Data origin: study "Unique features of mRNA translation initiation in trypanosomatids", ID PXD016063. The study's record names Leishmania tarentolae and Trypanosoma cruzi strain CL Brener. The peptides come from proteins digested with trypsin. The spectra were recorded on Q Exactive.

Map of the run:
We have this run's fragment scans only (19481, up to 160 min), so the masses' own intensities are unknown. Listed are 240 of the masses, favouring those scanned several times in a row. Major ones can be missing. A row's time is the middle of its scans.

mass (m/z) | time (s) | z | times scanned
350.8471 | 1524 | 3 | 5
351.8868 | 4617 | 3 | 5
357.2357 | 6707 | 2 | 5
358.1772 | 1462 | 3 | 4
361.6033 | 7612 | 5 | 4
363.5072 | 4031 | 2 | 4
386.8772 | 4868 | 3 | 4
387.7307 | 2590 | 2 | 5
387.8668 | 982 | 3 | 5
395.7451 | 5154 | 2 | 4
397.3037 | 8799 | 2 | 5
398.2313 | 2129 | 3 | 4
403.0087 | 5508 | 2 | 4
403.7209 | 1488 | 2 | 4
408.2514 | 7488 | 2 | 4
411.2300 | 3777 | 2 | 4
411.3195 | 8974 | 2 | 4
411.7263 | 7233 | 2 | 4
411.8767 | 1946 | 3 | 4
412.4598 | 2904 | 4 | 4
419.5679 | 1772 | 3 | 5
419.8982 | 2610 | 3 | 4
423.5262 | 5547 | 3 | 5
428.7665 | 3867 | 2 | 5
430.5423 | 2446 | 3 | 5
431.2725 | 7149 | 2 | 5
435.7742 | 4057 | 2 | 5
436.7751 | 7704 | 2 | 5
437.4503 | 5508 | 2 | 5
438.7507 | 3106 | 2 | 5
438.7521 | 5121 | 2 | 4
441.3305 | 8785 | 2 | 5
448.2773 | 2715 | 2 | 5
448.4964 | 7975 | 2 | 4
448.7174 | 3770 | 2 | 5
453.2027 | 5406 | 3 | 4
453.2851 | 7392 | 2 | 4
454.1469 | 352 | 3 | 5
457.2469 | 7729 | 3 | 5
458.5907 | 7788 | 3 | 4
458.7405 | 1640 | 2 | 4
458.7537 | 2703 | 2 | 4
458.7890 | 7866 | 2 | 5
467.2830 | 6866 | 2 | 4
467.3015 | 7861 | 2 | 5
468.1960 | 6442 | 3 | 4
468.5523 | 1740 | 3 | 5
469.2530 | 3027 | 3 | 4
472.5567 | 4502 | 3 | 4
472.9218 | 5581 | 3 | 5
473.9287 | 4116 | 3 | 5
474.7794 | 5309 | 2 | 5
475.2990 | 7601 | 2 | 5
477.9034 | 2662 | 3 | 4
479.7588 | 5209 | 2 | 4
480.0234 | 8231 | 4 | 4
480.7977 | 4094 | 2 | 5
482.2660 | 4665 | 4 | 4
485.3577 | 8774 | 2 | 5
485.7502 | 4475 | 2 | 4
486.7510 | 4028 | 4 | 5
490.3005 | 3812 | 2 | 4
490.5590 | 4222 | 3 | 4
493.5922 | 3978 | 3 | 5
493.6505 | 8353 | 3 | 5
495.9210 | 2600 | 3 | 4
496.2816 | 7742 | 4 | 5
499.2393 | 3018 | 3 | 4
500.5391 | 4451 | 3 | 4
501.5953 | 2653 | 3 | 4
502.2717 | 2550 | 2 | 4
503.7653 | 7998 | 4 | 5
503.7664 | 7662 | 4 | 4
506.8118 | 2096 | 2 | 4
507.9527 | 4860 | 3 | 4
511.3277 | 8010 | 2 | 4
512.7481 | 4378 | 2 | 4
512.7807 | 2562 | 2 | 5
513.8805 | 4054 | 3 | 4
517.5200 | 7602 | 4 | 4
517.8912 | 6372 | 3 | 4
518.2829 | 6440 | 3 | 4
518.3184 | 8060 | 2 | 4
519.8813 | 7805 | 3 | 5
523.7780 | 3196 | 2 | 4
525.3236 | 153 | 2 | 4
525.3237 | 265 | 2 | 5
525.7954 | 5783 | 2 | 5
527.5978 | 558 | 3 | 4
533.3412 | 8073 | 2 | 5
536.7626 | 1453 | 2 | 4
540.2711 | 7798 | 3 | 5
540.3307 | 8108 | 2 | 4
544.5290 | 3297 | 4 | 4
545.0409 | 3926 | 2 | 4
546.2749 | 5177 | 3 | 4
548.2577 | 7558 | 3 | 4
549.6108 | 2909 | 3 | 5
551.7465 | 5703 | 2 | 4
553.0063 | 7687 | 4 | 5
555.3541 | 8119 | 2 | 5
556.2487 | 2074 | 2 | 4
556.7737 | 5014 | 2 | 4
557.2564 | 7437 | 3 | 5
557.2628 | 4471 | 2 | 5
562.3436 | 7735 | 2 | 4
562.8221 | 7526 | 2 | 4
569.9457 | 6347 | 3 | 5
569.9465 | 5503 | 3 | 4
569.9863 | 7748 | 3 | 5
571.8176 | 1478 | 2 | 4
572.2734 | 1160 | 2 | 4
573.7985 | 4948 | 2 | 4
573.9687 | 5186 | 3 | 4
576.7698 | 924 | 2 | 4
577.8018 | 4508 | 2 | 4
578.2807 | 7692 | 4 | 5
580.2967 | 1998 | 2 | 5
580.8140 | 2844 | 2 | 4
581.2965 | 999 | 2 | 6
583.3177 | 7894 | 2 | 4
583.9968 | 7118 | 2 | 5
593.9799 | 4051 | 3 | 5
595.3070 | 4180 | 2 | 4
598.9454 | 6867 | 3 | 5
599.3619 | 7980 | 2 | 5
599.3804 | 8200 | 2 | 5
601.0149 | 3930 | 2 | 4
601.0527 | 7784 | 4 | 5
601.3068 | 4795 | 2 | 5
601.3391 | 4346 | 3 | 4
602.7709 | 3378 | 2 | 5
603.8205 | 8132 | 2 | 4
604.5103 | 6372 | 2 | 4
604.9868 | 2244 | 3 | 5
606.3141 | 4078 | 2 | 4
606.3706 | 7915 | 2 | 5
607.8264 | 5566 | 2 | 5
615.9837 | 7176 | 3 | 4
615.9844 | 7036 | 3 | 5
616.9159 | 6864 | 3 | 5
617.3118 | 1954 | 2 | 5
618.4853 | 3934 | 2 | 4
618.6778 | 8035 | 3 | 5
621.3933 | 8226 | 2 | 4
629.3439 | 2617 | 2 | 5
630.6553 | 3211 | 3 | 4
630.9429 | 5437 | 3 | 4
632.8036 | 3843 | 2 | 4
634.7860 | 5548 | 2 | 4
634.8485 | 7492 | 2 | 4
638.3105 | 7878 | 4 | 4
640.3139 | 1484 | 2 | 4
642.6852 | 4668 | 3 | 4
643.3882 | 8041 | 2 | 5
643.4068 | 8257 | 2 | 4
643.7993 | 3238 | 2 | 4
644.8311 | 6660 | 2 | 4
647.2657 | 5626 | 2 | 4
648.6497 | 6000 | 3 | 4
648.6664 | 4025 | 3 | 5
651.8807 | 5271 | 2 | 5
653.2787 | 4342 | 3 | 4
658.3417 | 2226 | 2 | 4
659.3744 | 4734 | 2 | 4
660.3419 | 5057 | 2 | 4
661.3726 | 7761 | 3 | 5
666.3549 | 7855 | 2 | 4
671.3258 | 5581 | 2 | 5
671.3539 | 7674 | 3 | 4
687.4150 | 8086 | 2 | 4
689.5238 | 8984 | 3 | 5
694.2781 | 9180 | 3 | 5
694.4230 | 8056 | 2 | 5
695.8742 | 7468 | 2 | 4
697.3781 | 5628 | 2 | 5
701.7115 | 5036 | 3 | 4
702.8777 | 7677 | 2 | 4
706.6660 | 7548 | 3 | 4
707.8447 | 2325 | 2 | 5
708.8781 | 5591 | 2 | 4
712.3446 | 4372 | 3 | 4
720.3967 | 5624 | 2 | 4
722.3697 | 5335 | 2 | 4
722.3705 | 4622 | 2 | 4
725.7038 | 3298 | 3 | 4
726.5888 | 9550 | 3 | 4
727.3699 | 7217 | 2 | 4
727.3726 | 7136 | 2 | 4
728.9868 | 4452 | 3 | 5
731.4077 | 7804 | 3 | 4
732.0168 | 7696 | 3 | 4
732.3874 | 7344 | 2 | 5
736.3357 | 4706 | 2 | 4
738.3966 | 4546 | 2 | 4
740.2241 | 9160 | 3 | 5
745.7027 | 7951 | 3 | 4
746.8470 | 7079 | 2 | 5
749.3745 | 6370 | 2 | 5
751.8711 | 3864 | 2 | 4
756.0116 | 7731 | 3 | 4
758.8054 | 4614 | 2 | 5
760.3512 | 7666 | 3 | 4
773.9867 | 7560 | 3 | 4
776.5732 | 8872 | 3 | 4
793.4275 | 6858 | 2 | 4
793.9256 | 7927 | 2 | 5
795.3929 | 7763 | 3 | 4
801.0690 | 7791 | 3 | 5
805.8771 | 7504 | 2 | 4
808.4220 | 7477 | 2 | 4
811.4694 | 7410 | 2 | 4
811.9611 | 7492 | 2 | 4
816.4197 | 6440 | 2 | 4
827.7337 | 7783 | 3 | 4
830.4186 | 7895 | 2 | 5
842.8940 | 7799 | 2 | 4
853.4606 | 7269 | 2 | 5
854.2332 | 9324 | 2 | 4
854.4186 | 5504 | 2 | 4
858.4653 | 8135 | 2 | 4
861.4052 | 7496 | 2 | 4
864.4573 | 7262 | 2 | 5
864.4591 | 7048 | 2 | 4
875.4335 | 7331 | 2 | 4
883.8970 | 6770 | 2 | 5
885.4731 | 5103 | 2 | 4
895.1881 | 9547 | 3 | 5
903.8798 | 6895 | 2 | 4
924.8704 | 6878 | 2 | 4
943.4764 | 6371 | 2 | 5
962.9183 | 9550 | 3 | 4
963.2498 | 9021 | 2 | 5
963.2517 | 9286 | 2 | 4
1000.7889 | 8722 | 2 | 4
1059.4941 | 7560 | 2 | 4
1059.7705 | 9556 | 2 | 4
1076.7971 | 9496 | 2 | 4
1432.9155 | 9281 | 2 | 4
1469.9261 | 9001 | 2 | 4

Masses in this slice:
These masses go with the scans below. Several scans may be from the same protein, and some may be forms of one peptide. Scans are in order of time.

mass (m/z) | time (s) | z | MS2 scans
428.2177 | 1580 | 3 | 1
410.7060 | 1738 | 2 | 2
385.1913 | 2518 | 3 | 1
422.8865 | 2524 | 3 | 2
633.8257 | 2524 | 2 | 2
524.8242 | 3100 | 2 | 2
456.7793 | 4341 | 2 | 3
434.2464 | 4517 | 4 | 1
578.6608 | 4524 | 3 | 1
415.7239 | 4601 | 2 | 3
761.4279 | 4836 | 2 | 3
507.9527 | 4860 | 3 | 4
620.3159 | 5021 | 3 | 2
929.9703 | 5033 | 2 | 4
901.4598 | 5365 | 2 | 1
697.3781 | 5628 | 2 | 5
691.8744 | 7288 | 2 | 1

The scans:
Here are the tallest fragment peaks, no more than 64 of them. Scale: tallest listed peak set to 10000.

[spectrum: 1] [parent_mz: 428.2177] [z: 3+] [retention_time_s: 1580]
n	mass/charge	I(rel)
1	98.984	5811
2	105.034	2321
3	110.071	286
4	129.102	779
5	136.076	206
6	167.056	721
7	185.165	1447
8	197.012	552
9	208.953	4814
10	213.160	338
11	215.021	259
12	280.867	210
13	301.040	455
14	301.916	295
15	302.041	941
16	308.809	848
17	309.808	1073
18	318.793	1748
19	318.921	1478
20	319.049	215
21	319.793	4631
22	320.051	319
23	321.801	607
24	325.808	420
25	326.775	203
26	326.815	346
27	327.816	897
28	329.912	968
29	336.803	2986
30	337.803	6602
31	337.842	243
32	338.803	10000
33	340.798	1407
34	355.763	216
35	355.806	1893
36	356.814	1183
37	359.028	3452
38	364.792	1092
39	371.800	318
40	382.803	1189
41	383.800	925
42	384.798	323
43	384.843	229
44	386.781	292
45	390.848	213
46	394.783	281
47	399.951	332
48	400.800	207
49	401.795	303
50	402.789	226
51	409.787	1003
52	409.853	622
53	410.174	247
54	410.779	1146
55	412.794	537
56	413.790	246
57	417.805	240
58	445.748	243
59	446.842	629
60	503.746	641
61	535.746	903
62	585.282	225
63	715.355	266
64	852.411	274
Fragment assignments:
| m/z | ion |
|---|---|
| 185.165 | a2 |
| 535.746 | y9^2 |
| 129.102 | y1-18 |
| 503.746 | y9-64^2 |
| 213.160 | b2 |
| 110.071 | H immonium |
| 852.411 | y7 |
| 715.355 | y6 |
| 585.282 | y10^2 |
Proposed sequence: LVAM(ox)HC(cam)HLGTK (prob. 90%)
Source protein: Small ribosomal subunit protein uS2 (Tc00.1047053510425.19, Q4CQ63, Trypanosoma cruzi)

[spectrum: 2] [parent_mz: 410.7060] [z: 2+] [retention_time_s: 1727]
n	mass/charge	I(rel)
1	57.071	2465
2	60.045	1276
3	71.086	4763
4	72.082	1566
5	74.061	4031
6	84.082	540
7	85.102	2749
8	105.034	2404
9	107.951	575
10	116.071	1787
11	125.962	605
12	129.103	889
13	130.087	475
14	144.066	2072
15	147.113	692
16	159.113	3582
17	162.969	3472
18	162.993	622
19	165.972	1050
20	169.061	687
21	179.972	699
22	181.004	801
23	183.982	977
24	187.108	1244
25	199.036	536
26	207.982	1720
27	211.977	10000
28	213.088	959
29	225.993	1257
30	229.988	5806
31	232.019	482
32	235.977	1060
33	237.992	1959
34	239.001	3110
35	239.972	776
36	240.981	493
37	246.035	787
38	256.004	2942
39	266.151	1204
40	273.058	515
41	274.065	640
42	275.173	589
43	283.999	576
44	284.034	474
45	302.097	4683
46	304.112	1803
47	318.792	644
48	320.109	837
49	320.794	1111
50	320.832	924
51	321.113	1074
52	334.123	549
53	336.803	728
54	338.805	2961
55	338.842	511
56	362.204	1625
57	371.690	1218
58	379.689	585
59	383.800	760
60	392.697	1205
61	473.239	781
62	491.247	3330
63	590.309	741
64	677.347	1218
Fragment assignments:
| m/z | ion |
|---|---|
| 74.061 | T immonium |
| 491.247 | y5 |
| 144.066 | b1 |
| 116.071 | a1 |
| 362.204 | y4 |
| 72.082 | V immonium |
| 60.045 | S immonium |
| 677.347 | y7 |
| 213.088 | b2-18 |
| 129.103 | y1-18 |
| 473.239 | y5-18 |
| 590.309 | y6 |
| 147.113 | y1 |
| 275.173 | y3 |
| 84.082 | K-17 immonium |
| 130.087 | y1-17 |
Proposed sequence: (ac)-TSVESGAK (prob. 99%)
Source protein: Small ribosomal subunit protein uS2 (Tc00.1047053510425.19, Q4CQ63, Trypanosoma cruzi)

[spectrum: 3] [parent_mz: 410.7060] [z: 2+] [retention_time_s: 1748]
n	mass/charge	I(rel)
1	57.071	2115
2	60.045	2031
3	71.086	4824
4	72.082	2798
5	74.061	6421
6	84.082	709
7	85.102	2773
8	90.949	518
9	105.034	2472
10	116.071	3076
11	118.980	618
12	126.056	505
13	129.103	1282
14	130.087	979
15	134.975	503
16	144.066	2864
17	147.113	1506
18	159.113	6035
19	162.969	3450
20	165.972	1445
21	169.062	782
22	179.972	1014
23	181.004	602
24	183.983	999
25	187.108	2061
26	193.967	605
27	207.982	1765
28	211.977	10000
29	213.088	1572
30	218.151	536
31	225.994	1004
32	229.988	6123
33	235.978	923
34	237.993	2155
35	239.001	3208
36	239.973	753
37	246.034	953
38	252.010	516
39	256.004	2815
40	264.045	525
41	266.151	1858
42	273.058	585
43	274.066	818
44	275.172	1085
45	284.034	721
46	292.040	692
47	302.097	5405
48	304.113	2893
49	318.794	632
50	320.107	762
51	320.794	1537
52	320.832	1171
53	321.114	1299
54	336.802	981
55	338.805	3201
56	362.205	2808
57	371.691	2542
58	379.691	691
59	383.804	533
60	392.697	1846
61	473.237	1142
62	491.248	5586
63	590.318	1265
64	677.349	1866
Same precursor as scan 2 and at about the same time. The peaks in common include scan 2's b1, y1, y3, y4, y5, y6 and y7.
Fragment assignments:
| m/z | ion |
|---|---|
| 74.061 | T immonium |
| 491.248 | y5 |
| 116.071 | a1 |
| 144.066 | b1 |
| 362.205 | y4 |
| 72.082 | V immonium |
| 60.045 | S immonium |
| 677.349 | y7 |
| 213.088 | b2-18 |
| 147.113 | y1 |
| 129.103 | y1-18 |
| 590.318 | y6 |
| 473.237 | y5-18 |
| 275.172 | y3 |
| 130.087 | y1-17 |
| 84.082 | K-17 immonium |
| 218.151 | y2 |
Proposed sequence: (ac)-TSVESGAK (prob. 99%)
Source protein: Small ribosomal subunit protein uS2 (Tc00.1047053510425.19, Q4CQ63, Trypanosoma cruzi)

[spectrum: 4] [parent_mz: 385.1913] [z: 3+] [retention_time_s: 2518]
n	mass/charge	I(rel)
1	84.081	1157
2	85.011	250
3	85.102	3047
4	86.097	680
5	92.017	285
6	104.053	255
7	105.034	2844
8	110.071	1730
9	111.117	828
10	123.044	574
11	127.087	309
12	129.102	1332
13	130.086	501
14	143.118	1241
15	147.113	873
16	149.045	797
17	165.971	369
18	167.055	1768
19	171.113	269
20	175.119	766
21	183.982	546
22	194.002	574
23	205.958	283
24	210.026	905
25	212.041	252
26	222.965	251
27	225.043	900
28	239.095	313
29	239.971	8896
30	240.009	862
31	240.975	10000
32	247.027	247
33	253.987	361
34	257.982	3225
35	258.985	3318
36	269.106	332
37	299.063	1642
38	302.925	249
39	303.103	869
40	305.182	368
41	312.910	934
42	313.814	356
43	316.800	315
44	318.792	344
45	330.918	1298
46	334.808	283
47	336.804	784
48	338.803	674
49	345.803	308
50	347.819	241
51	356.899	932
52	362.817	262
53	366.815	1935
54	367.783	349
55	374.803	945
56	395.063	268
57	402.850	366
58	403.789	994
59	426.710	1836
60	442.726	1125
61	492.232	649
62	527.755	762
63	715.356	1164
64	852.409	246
Fragment assignments:
| m/z | ion |
|---|---|
| 426.710 | y7^2 |
| 110.071 | H immonium |
| 129.102 | y1-18 |
| 143.118 | a2 |
| 715.356 | y6 |
| 84.081 | K-17 immonium |
| 147.113 | y1 |
| 527.755 | y9^2 |
| 86.097 | L/I immonium |
| 492.232 | y8^2 |
| 130.086 | y1-17 |
| 305.182 | y3 |
| 171.113 | b2 |
| 104.053 | M immonium |
| 852.409 | y7 |
Proposed sequence: VAMHC(cam)HLGTK (prob. 90%)
Source protein: Small ribosomal subunit protein uS2 (Tc00.1047053510425.19, Q4CQ63, Trypanosoma cruzi)

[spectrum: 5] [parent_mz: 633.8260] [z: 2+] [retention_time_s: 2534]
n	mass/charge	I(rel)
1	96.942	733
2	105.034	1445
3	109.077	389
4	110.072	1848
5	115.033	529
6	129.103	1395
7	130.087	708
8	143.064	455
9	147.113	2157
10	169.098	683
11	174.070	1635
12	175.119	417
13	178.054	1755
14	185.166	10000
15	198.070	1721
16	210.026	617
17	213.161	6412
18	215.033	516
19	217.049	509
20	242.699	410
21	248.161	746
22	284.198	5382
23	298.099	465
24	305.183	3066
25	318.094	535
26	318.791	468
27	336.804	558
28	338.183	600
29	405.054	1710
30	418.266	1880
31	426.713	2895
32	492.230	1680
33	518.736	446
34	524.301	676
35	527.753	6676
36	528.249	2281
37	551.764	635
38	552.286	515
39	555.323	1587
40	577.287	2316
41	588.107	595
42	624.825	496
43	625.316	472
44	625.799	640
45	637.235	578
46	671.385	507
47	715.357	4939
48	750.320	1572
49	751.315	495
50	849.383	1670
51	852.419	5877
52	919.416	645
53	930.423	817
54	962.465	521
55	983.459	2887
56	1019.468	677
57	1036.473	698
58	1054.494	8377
Relative to scan 1, the neutral mass is about 15.99 Da lighter. The peaks in common include scan 1's b2, y6 and y7. Moved by the same mass, divided by the ion's charge: that scan's y9^2 to 527.753, y10^2 to 577.287.
Fragment assignments:
| m/z | ion |
|---|---|
| 185.166 | a2 |
| 1054.494 | y9 |
| 527.753 | y9^2 |
| 213.161 | b2 |
| 852.419 | y7 |
| 284.198 | b3 |
| 715.357 | y6 |
| 305.183 | y3 |
| 426.713 | y7^2 |
| 983.459 | y8 |
| 577.287 | y10^2 |
| 147.113 | y1 |
| 418.266 | y4 |
| 110.072 | H immonium |
| 492.230 | y8^2 |
| 849.383 | b7 |
| 555.323 | y5 |
| 129.103 | y1-18 |
| 248.161 | y2 |
| 130.087 | y1-17 |
| 1036.473 | y9-18 |
| 551.764 | b10-18^2 |
| 962.465 | b8 |
| 624.825 | p-18^2 |
| 625.316 | p-17^2 |
| 298.099 | internal-HC(cam) |
Proposed sequence: LVAMHC(cam)HLGTK (prob. 99%)
Source protein: Small ribosomal subunit protein uS2 (Tc00.1047053510425.19, Q4CQ63, Trypanosoma cruzi)

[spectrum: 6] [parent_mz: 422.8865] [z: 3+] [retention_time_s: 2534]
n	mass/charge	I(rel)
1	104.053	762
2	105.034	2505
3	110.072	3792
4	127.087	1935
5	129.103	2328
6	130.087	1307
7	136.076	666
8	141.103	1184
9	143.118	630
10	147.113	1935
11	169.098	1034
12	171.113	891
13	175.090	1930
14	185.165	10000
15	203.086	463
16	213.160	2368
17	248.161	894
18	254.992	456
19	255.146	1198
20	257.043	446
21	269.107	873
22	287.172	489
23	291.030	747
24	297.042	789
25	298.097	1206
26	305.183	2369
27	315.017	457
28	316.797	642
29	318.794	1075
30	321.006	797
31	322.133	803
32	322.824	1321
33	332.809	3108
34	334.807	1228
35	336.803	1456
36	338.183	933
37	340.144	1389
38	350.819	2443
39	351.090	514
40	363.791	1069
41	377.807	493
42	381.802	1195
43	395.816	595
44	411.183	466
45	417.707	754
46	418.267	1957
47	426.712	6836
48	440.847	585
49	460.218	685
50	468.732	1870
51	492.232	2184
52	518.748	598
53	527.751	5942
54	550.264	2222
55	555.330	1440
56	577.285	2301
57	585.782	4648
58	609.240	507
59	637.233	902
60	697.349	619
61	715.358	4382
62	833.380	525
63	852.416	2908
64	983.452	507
The same neutral mass as scan 5, at another charge and at about the same time. Recurring here: scan 5's y5, y6, y7, y7^2, y8, y8^2, y9^2 and y10^2.
Fragment assignments:
| m/z | ion |
|---|---|
| 185.165 | a2 |
| 426.712 | y7^2 |
| 527.751 | y9^2 |
| 715.358 | y6 |
| 110.072 | H immonium |
| 852.416 | y7 |
| 305.183 | y3 |
| 213.160 | b2 |
| 129.103 | y1-18 |
| 577.285 | y10^2 |
| 492.232 | y8^2 |
| 418.267 | y4 |
| 147.113 | y1 |
| 175.090 | internal-AM-28 |
| 555.330 | y5 |
| 340.144 | internal-AMH |
| 130.087 | y1-17 |
| 298.097 | internal-HC(cam) |
| 248.161 | y2 |
| 171.113 | internal-VA |
| 269.107 | internal-MH |
| 104.053 | M immonium |
| 417.707 | y7-18^2 |
| 143.118 | internal-VA-28 |
| 697.349 | y6-18 |
| 518.748 | y9-18^2 |
| 983.452 | y8 |
| 287.172 | y3-18 |
| 411.183 | internal-C(cam)HL |
| 203.086 | internal-AM |
Proposed sequence: LVAMHC(cam)HLGTK (prob. 99%)
Source protein: Small ribosomal subunit protein uS2 (Tc00.1047053510425.19, Q4CQ63, Trypanosoma cruzi)

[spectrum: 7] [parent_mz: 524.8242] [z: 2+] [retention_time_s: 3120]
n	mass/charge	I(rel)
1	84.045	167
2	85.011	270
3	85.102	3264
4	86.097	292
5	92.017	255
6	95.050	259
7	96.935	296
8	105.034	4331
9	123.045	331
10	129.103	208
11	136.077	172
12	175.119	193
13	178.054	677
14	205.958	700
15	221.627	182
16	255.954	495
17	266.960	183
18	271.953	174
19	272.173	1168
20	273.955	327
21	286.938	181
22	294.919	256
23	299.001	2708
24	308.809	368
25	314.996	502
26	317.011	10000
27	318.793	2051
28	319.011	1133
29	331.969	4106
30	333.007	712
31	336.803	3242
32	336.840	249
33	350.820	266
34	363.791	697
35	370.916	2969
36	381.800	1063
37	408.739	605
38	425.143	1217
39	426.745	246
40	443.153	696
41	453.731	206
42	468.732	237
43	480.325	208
Fragment assignments: no ion series assigned
Proposed sequence: none found

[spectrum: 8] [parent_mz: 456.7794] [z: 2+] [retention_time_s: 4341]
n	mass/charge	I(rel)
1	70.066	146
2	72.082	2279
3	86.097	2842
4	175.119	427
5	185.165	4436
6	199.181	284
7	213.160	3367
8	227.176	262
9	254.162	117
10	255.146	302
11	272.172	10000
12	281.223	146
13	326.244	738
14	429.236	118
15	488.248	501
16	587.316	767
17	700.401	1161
Fragment assignments:
| m/z | ion |
|---|---|
| 272.172 | y2 |
| 185.165 | a2 |
| 213.160 | b2 |
| 86.097 | L/I immonium |
| 72.082 | V immonium |
| 700.401 | y6 |
| 587.316 | y5 |
| 326.244 | b3 |
| 488.248 | y4 |
| 175.119 | y1 |
| 255.146 | y2-17 |
| 199.181 | internal-LL-28 |
| 227.176 | internal-LL |
| 70.066 | P immonium |
| 429.236 | internal-LVTD |
| 254.162 | y2-18 |
Proposed sequence: VLLVTDPR (prob. 99%)
Source protein: Small ribosomal subunit protein uS2 (Tc00.1047053510425.19, Q4CQ63, Trypanosoma cruzi)

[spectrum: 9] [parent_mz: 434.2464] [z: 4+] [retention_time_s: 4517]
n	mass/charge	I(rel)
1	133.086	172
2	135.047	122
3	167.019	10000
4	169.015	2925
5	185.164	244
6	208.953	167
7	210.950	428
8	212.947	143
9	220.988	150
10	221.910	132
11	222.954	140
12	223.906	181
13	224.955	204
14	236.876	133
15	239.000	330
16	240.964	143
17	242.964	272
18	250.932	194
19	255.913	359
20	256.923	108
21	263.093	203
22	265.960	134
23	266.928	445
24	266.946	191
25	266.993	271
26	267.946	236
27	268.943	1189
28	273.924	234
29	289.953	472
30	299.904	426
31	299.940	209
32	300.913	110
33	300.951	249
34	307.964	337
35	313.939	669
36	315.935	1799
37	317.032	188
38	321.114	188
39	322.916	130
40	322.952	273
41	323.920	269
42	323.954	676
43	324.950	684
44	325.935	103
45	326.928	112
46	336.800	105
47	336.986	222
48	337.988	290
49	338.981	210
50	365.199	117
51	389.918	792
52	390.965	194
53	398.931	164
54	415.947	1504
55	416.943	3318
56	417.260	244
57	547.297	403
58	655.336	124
Fragment assignments:
| m/z | ion |
|---|---|
| 547.297 | y9^2 |
| 185.164 | a2 |
| 655.336 | y11^2 |
| 365.199 | y9^3 |
Proposed sequence: VLLVTDPRTDHQALR (prob. 60%) / something else (prob. 40%)
Source protein: Small ribosomal subunit protein uS2 (Tc00.1047053510425.19, Q4CQ63, Trypanosoma cruzi), if the peptide is right

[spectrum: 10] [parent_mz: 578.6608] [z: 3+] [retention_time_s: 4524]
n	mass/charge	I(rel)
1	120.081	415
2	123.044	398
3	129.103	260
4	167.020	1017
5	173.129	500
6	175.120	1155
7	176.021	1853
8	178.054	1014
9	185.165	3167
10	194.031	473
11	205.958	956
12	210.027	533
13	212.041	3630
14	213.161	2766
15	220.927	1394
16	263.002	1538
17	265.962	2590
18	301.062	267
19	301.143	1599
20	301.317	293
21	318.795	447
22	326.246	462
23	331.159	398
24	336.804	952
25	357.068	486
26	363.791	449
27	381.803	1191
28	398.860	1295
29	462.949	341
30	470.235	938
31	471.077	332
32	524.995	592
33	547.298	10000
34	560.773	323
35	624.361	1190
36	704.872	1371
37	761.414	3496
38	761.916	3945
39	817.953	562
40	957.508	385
Against scan 8, this peptide measures about 821.42 Da heavier. The peaks in common include that scan's b2, b3 and y1.
Fragment assignments:
| m/z | ion |
|---|---|
| 547.298 | y9^2 |
| 761.916 | y13^2 M+1 |
| 761.414 | y13^2 |
| 185.165 | a2 |
| 213.161 | b2 |
| 704.872 | y12^2 |
| 624.361 | y5 |
| 175.120 | y1 |
| 470.235 | internal-TDPR |
| 817.953 | y14^2 |
| 326.246 | b3 |
Proposed sequence: VLLVTDPRTDHQALR (prob. 90%)
Source protein: Small ribosomal subunit protein uS2 (Tc00.1047053510425.19, Q4CQ63, Trypanosoma cruzi)

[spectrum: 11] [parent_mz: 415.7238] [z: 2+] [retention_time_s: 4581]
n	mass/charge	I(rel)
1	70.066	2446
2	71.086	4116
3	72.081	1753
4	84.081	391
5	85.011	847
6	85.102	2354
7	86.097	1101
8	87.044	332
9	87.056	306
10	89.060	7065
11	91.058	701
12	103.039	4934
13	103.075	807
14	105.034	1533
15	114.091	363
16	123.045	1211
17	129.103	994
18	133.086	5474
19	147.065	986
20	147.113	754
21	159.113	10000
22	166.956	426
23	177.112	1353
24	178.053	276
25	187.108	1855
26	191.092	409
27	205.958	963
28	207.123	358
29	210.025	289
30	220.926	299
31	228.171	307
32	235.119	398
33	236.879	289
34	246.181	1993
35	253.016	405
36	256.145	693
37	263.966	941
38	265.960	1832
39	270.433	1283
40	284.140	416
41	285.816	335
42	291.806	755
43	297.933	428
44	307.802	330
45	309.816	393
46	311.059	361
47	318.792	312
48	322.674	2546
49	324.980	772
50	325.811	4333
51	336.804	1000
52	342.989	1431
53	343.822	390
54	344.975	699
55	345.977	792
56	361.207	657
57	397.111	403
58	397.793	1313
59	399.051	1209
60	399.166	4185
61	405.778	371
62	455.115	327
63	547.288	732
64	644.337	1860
Fragment assignments:
| m/z | ion |
|---|---|
| 159.113 | a2 |
| 399.166 | internal-PWD |
| 322.674 | y5^2 |
| 70.066 | P immonium |
| 246.181 | y2 |
| 644.337 | y5 |
| 187.108 | b2 |
| 72.081 | V immonium |
| 129.103 | y1-18 |
| 147.113 | y1 |
| 547.288 | y4 |
| 361.207 | y3 |
| 84.081 | K-17 immonium |
| 228.171 | y2-18 |
Proposed sequence: SVPWDVK (prob. 99%)
Source protein: Small ribosomal subunit protein uS2 (Tc00.1047053510425.19, Q4CQ63, Trypanosoma cruzi)

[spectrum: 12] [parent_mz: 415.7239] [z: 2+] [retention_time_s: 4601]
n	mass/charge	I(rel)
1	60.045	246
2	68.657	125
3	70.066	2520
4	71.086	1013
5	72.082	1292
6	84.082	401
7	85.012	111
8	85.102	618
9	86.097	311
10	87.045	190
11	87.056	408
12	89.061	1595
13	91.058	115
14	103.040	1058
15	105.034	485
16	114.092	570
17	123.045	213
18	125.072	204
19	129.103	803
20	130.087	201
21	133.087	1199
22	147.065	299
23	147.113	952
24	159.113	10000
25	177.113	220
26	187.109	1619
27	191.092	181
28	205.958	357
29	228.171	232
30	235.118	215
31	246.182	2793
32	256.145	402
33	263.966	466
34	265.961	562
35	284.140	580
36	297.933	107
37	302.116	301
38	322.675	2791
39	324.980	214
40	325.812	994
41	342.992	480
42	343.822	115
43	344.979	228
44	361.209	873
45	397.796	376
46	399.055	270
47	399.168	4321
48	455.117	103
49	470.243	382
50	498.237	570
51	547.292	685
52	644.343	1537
The same precursor as scan 11 and at about the same time. Recurring here: scan 11's b2, y1, y2, y3, y4, y5 and y5^2.
Fragment assignments:
| m/z | ion |
|---|---|
| 159.113 | a2 |
| 399.168 | internal-PWD |
| 246.182 | y2 |
| 322.675 | y5^2 |
| 70.066 | P immonium |
| 187.109 | b2 |
| 644.343 | y5 |
| 72.082 | V immonium |
| 147.113 | y1 |
| 361.209 | y3 |
| 129.103 | y1-18 |
| 547.292 | y4 |
| 284.140 | internal-PW |
| 498.237 | internal-VPWD |
| 256.145 | internal-PW-28 |
| 84.082 | K-17 immonium |
| 470.243 | b4 |
| 302.116 | internal-WD |
| 60.045 | a1 |
| 228.171 | y2-18 |
| 130.087 | y1-17 |
Proposed sequence: SVPWDVK (prob. 99%)
Source protein: Small ribosomal subunit protein uS2 (Tc00.1047053510425.19, Q4CQ63, Trypanosoma cruzi)

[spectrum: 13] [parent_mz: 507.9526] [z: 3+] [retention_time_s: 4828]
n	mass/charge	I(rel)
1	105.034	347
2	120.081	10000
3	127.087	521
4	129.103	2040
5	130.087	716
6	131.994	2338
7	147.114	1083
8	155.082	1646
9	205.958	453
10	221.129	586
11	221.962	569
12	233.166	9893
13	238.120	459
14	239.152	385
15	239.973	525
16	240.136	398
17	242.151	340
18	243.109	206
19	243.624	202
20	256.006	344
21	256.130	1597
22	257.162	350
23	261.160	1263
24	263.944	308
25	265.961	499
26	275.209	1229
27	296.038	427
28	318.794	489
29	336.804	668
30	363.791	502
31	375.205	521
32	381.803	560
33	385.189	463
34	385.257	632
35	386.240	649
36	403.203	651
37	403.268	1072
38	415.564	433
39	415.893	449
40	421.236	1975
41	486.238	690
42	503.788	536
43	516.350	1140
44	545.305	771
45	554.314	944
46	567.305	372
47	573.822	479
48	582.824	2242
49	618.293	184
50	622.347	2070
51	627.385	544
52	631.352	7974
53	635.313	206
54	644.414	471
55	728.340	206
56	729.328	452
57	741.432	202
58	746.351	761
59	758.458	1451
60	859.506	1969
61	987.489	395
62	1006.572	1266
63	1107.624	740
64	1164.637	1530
Fragment assignments:
| m/z | ion |
|---|---|
| 120.081 | F immonium |
| 233.166 | a2 |
| 631.352 | y11^2 |
| 582.824 | y10^2 |
| 622.347 | y11-18^2 |
| 129.103 | y1-18 |
| 421.236 | y11^3 |
| 859.506 | y7 |
| 155.082 | internal-PG |
| 256.130 | internal-PGT |
| 1164.637 | y10 |
| 758.458 | y6 |
| 1006.572 | y8 |
| 261.160 | b2 |
| 275.209 | y2 |
| 516.350 | y4 |
| 147.114 | y1 |
| 403.268 | y3 |
| 554.314 | y9^2 |
| 545.305 | y9-18^2 |
| 1107.624 | y9 |
| 130.087 | y1-17 |
| 386.240 | y3-17 |
| 385.257 | y3-18 |
| 627.385 | y5-17 |
| 503.788 | y8^2 |
| 127.087 | internal-PG-28 |
| 573.822 | y10-18^2 |
| 644.414 | y5 |
| 238.120 | internal-PGT-18 |
| 257.162 | internal-QK |
| 242.151 | internal-QI |
| 243.109 | internal-NQ |
| 741.432 | y6-17 |
| 618.293 | internal-PGTFTN |
Proposed sequence: FIPGTFTNQIQKK (prob. 99%)
Source protein: Small ribosomal subunit protein uS2 (Tc00.1047053510425.19, Q4CQ63, Trypanosoma cruzi)

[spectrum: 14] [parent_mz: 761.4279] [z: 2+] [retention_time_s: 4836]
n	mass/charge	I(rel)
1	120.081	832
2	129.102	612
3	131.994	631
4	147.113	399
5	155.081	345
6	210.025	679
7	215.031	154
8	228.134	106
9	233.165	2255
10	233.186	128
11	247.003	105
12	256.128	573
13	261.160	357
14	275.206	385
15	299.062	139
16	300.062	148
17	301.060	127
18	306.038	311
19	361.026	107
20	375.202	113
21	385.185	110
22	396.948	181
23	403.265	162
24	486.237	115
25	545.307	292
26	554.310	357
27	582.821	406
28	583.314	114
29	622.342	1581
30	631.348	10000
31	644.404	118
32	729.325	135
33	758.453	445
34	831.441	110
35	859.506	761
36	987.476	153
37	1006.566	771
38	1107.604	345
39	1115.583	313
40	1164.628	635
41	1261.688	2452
Same neutral mass as scan 13, at another charge and at about the same time. Recurring here: scan 13's y6, y7, y8, y9, y9^2, y10, y10^2 and y11^2.
Fragment assignments:
| m/z | ion |
|---|---|
| 631.348 | y11^2 |
| 1261.688 | y11 |
| 233.165 | a2 |
| 622.342 | y11-18^2 |
| 120.081 | F immonium |
| 1006.566 | y8 |
| 859.506 | y7 |
| 1164.628 | y10 |
| 129.102 | y1-18 |
| 256.128 | internal-PGT |
| 758.453 | y6 |
| 582.821 | y10^2 |
| 147.113 | y1 |
| 275.206 | y2 |
| 261.160 | b2 |
| 554.310 | y9^2 |
| 1107.604 | y9 |
| 155.081 | internal-PG |
| 545.307 | y9-18^2 |
| 403.265 | y3 |
| 644.404 | y5 |
Proposed sequence: FIPGTFTNQIQKK (prob. 99%)
Source protein: Small ribosomal subunit protein uS2 (Tc00.1047053510425.19, Q4CQ63, Trypanosoma cruzi)

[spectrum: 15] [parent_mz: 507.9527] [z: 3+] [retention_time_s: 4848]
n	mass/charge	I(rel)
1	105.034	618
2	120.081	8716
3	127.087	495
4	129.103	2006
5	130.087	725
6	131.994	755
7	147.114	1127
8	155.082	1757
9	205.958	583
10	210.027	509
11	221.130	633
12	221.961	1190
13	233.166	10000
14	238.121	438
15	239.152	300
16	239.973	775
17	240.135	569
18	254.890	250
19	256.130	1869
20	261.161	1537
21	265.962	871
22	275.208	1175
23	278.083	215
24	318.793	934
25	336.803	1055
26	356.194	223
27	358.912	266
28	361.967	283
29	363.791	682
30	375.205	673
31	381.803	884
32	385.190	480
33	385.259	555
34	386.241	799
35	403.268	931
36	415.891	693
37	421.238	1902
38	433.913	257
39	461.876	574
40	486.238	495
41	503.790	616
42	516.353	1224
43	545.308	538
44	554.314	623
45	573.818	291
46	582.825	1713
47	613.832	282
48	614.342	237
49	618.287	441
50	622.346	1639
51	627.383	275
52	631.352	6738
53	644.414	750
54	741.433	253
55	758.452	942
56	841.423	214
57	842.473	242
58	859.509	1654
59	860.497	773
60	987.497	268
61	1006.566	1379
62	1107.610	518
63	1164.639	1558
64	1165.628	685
The same precursor as scan 13 and at about the same time. Recurring here: scan 13's y7, y8, y8^2, y9^2, y10, y10^2, y11^2 and y11^3.
Fragment assignments:
| m/z | ion |
|---|---|
| 233.166 | a2 |
| 120.081 | F immonium |
| 631.352 | y11^2 |
| 129.103 | y1-18 |
| 421.238 | y11^3 |
| 256.130 | internal-PGT |
| 155.082 | internal-PG |
| 582.825 | y10^2 |
| 859.509 | y7 |
| 622.346 | y11-18^2 |
| 1164.639 | y10 |
| 261.161 | b2 |
| 1006.566 | y8 |
| 516.353 | y4 |
| 275.208 | y2 |
| 147.114 | y1 |
| 758.452 | y6 |
| 403.268 | y3 |
| 386.241 | y3-17 |
| 644.414 | y5 |
| 130.087 | y1-17 |
| 554.314 | y9^2 |
| 503.790 | y8^2 |
| 385.259 | y3-18 |
| 545.308 | y9-18^2 |
| 127.087 | internal-PG-28 |
| 618.287 | internal-PGTFTN |
| 238.121 | internal-PGT-18 |
| 573.818 | y10-18^2 |
| 627.383 | y5-17 |
| 741.433 | y6-17 |
| 842.473 | y7-17 |
| 356.194 | internal-NQI |
Proposed sequence: FIPGTFTNQIQKK (prob. 99%)
Source protein: Small ribosomal subunit protein uS2 (Tc00.1047053510425.19, Q4CQ63, Trypanosoma cruzi)

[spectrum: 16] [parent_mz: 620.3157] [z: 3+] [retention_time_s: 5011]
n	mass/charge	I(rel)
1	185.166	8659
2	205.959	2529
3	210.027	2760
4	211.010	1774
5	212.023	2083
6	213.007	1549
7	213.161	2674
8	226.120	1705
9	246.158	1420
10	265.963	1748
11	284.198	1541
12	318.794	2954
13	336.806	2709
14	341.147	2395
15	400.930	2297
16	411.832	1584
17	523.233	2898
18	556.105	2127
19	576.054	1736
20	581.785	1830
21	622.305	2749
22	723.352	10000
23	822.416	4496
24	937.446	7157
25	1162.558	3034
Fragment assignments:
| m/z | ion |
|---|---|
| 723.352 | y6 |
| 185.166 | a2 |
| 937.446 | y8 |
| 822.416 | y7 |
| 1162.558 | y10 |
| 523.233 | y4 |
| 622.305 | y5 |
| 213.161 | b2 |
| 341.147 | internal-ENP |
| 581.785 | y10^2 |
| 226.120 | internal-PQ |
| 284.198 | b3 |
Proposed sequence: VIAAVENPQDVTVC(cam)STR (prob. 99%)
Source protein: Small ribosomal subunit protein uS2 (Tc00.1047053510425.19, Q4CQ63, Trypanosoma cruzi)

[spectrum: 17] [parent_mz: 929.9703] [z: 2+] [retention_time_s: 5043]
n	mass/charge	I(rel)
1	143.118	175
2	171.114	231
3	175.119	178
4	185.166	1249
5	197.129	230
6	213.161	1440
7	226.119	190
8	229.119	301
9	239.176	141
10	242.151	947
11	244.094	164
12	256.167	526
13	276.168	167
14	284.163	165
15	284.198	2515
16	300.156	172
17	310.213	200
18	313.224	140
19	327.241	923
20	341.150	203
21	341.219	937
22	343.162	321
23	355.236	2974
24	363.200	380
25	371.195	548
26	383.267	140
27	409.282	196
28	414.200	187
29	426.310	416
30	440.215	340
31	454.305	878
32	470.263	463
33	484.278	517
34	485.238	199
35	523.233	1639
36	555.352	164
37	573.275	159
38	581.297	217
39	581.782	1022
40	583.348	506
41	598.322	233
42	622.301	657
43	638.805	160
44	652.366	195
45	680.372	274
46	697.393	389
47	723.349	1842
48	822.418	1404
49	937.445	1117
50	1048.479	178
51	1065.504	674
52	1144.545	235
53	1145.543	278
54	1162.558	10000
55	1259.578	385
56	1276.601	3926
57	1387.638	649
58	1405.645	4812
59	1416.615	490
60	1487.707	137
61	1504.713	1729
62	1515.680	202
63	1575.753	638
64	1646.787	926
Same neutral mass as scan 16, in a different charge state. Recurring here: scan 16's b3, y4, y5, y6, y7, y8, y10 and y10^2.
Fragment assignments:
| m/z | ion |
|---|---|
| 1162.558 | y10 |
| 1405.645 | y12 |
| 1276.601 | y11 |
| 355.236 | b4 |
| 284.198 | b3 |
| 723.349 | y6 |
| 1504.713 | y13 |
| 523.233 | y4 |
| 213.161 | b2 |
| 822.418 | y7 |
| 185.166 | a2 |
| 937.445 | y8 |
| 581.782 | y10^2 |
| 242.151 | internal-AAV |
| 1646.787 | y15 |
| 327.241 | a4 |
| 454.305 | b5 |
| 1065.504 | y9 |
| 622.301 | y5 |
| 1387.638 | y12-18 |
| 1575.753 | y14 |
| 371.195 | internal-AAVE |
| 256.167 | internal-IAA |
| 583.348 | b6 |
| 426.310 | a5 |
| 697.393 | b7 |
| 1259.578 | y11-17 |
| 363.200 | y3 |
| 440.215 | internal-VENP |
| 343.162 | internal-VEN |
| 229.119 | internal-VE |
| 1145.543 | y10-18 M+1 |
| 1144.545 | y10-18 |
| 171.114 | internal-AV |
| 226.119 | internal-PQ |
| 414.200 | internal-AVEN |
| 175.119 | y1 |
| 1048.479 | y9-17 |
| 143.118 | internal-AV-28 |
| 300.156 | internal-AVE |
| 276.168 | y2 |
| 244.094 | internal-EN |
| 555.352 | a6 |
| 638.805 | y11^2 |
| 573.275 | y10-17^2 |
Proposed sequence: VIAAVENPQDVTVC(cam)STR (prob. 99%)
Source protein: Small ribosomal subunit protein uS2 (Tc00.1047053510425.19, Q4CQ63, Trypanosoma cruzi)

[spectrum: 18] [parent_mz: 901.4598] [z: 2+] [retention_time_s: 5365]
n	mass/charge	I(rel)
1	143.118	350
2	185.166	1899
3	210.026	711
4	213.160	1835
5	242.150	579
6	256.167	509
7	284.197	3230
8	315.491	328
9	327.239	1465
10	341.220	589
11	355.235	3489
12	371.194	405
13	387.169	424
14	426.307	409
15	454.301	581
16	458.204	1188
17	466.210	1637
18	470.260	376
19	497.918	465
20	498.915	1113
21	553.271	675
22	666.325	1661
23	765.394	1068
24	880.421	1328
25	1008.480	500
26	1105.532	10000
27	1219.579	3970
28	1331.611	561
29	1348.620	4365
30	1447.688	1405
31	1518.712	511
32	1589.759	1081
Against scan 16, this peptide measures about 57.02 Da lighter. Shared peaks include scan 16's b2 and b3. Shifted by that mass: scan 16's y4 to 466.210, y6 to 666.325, y7 to 765.394, y8 to 880.421, y10 to 1105.532.
Fragment assignments:
| m/z | ion |
|---|---|
| 1105.532 | y10 |
| 1348.620 | y12 |
| 1219.579 | y11 |
| 355.235 | b4 |
| 284.197 | b3 |
| 185.166 | a2 |
| 213.160 | b2 |
| 666.325 | y6 |
| 466.210 | y4 |
| 327.239 | a4 |
| 1447.688 | y13 |
| 880.421 | y8 |
| 1589.759 | y15 |
| 765.394 | y7 |
| 553.271 | y10^2 |
| 454.301 | b5 |
| 242.150 | internal-AAV |
| 1518.712 | y14 |
| 256.167 | internal-IAA |
| 1008.480 | y9 |
| 426.307 | a5 |
| 371.194 | internal-AAVE |
Proposed sequence: VIAAVENPQDVTVCSTR (prob. 99%)
Source protein: Small ribosomal subunit protein uS2 (Tc00.1047053510425.19, Q4CQ63, Trypanosoma cruzi)

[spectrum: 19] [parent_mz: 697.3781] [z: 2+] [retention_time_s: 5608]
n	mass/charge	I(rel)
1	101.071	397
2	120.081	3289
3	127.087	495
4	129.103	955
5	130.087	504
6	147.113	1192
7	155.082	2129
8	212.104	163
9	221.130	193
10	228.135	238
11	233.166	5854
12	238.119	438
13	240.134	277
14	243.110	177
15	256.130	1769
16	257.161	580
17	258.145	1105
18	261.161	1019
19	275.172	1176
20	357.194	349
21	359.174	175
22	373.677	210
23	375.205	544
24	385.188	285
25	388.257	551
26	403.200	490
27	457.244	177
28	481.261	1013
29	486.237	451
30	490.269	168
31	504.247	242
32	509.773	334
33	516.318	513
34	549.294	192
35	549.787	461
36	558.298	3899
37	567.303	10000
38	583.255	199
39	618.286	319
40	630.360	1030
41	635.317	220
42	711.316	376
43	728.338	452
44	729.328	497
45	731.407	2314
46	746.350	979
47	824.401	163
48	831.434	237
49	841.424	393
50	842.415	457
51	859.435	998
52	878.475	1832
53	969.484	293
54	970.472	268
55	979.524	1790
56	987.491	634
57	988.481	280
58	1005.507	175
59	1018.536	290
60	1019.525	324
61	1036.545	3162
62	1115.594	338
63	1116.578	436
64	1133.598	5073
Relative to scan 13, this peptide measures about 128.09 Da lighter. Shared peaks include scan 13's b2 and y1. Shifted by that mass: scan 13's y3 to 275.172 (y2 here), y4 to 388.257 (y3 here), y5 to 516.318 (y4 here), y6 to 630.360 (y5 here), y7 to 731.407 (y6 here).
Fragment assignments:
| m/z | ion |
|---|---|
| 567.303 | y10^2 |
| 233.166 | a2 |
| 1133.598 | y10 |
| 558.298 | y10-18^2 |
| 120.081 | F immonium |
| 1036.545 | y9 |
| 731.407 | y6 |
| 155.082 | internal-PG |
| 878.475 | y7 |
| 979.524 | y8 |
| 256.130 | internal-PGT |
| 147.113 | y1 |
| 275.172 | y2 |
| 258.145 | y2-17 |
| 630.360 | y5 |
| 261.161 | b2 |
| 481.261 | y8-18^2 |
| 129.103 | y1-18 |
| 257.161 | y2-18 |
| 388.257 | y3 |
| 516.318 | y4 |
| 130.087 | y1-17 |
| 127.087 | internal-PG-28 |
| 403.200 | internal-PGTF |
| 238.119 | internal-PGT-18 |
| 1116.578 | y10-17 |
| 101.071 | Q immonium |
| 1115.594 | y10-18 |
| 509.773 | y9-18^2 |
| 1019.525 | y9-17 |
| 618.286 | internal-PGTFTN |
| 1018.536 | y9-18 |
| 504.247 | internal-PGTFT |
| 243.110 | internal-NQ |
| 457.244 | internal-TNQI |
| 490.269 | y8^2 |
Proposed sequence: FIPGTFTNQIQK (prob. 99%)
Source protein: Small ribosomal subunit protein uS2 (Tc00.1047053510425.19, Q4CQ63, Trypanosoma cruzi)

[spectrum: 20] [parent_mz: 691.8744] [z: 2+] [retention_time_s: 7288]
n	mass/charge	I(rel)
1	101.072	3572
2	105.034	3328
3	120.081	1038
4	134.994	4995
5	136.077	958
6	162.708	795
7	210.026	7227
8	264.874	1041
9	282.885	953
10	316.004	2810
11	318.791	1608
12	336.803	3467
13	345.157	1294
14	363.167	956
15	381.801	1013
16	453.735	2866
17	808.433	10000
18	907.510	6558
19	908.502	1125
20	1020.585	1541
Fragment assignments:
| m/z | ion |
|---|---|
| 808.433 | y8 |
| 907.510 | y9 |
| 101.072 | Q immonium |
| 1020.585 | y10 |
| 345.157 | b3-18 |
| 120.081 | F immonium |
| 363.167 | b3 |
Proposed sequence: FSQLVGTSFLAGR (prob. 90%)
Source protein: Small ribosomal subunit protein uS2 (Tc00.1047053510425.19, Q4CQ63, Trypanosoma cruzi)

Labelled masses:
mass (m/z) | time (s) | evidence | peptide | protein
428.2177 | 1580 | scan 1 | LVAM(ox)HC(cam)HLGTK | Small ribosomal subunit protein uS2 (Q4CQ63)
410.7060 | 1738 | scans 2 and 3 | (ac)-TSVESGAK | Small ribosomal subunit protein uS2 (Q4CQ63)
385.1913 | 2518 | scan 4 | VAMHC(cam)HLGTK | Small ribosomal subunit protein uS2 (Q4CQ63)
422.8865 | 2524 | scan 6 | LVAMHC(cam)HLGTK | Small ribosomal subunit protein uS2 (Q4CQ63)
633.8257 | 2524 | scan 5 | LVAMHC(cam)HLGTK | Small ribosomal subunit protein uS2 (Q4CQ63)
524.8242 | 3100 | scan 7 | unlabelled | -
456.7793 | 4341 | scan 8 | VLLVTDPR | Small ribosomal subunit protein uS2 (Q4CQ63)
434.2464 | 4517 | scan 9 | VLLVTDPRTDHQALR (uncertain) | Small ribosomal subunit protein uS2 (Q4CQ63), if the peptide is right
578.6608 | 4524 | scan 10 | VLLVTDPRTDHQALR | Small ribosomal subunit protein uS2 (Q4CQ63)
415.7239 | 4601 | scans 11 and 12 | SVPWDVK | Small ribosomal subunit protein uS2 (Q4CQ63)
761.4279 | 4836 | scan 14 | FIPGTFTNQIQKK | Small ribosomal subunit protein uS2 (Q4CQ63)
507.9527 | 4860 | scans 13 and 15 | FIPGTFTNQIQKK | Small ribosomal subunit protein uS2 (Q4CQ63)
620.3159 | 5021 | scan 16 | VIAAVENPQDVTVC(cam)STR | Small ribosomal subunit protein uS2 (Q4CQ63)
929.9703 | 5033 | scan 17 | VIAAVENPQDVTVC(cam)STR | Small ribosomal subunit protein uS2 (Q4CQ63)
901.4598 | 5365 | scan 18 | VIAAVENPQDVTVCSTR | Small ribosomal subunit protein uS2 (Q4CQ63)
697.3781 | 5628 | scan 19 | FIPGTFTNQIQK | Small ribosomal subunit protein uS2 (Q4CQ63)
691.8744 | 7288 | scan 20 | FSQLVGTSFLAGR | Small ribosomal subunit protein uS2 (Q4CQ63)

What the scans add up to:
- Scans 1, 2, 3, 4, 5, 6, 8, 10, 11, 12, 13, 14, 15, 16, 17, 18, 19 and 20: 10 peptides of Small ribosomal subunit protein uS2 (Tc00.1047053510425.19, Q4CQ63, Trypanosoma cruzi). These scans cover residues 2-9, 21-31, 67-83, 93-118, 124-138 and 195-201 of its 245 residues. Scan 9 may belong here too.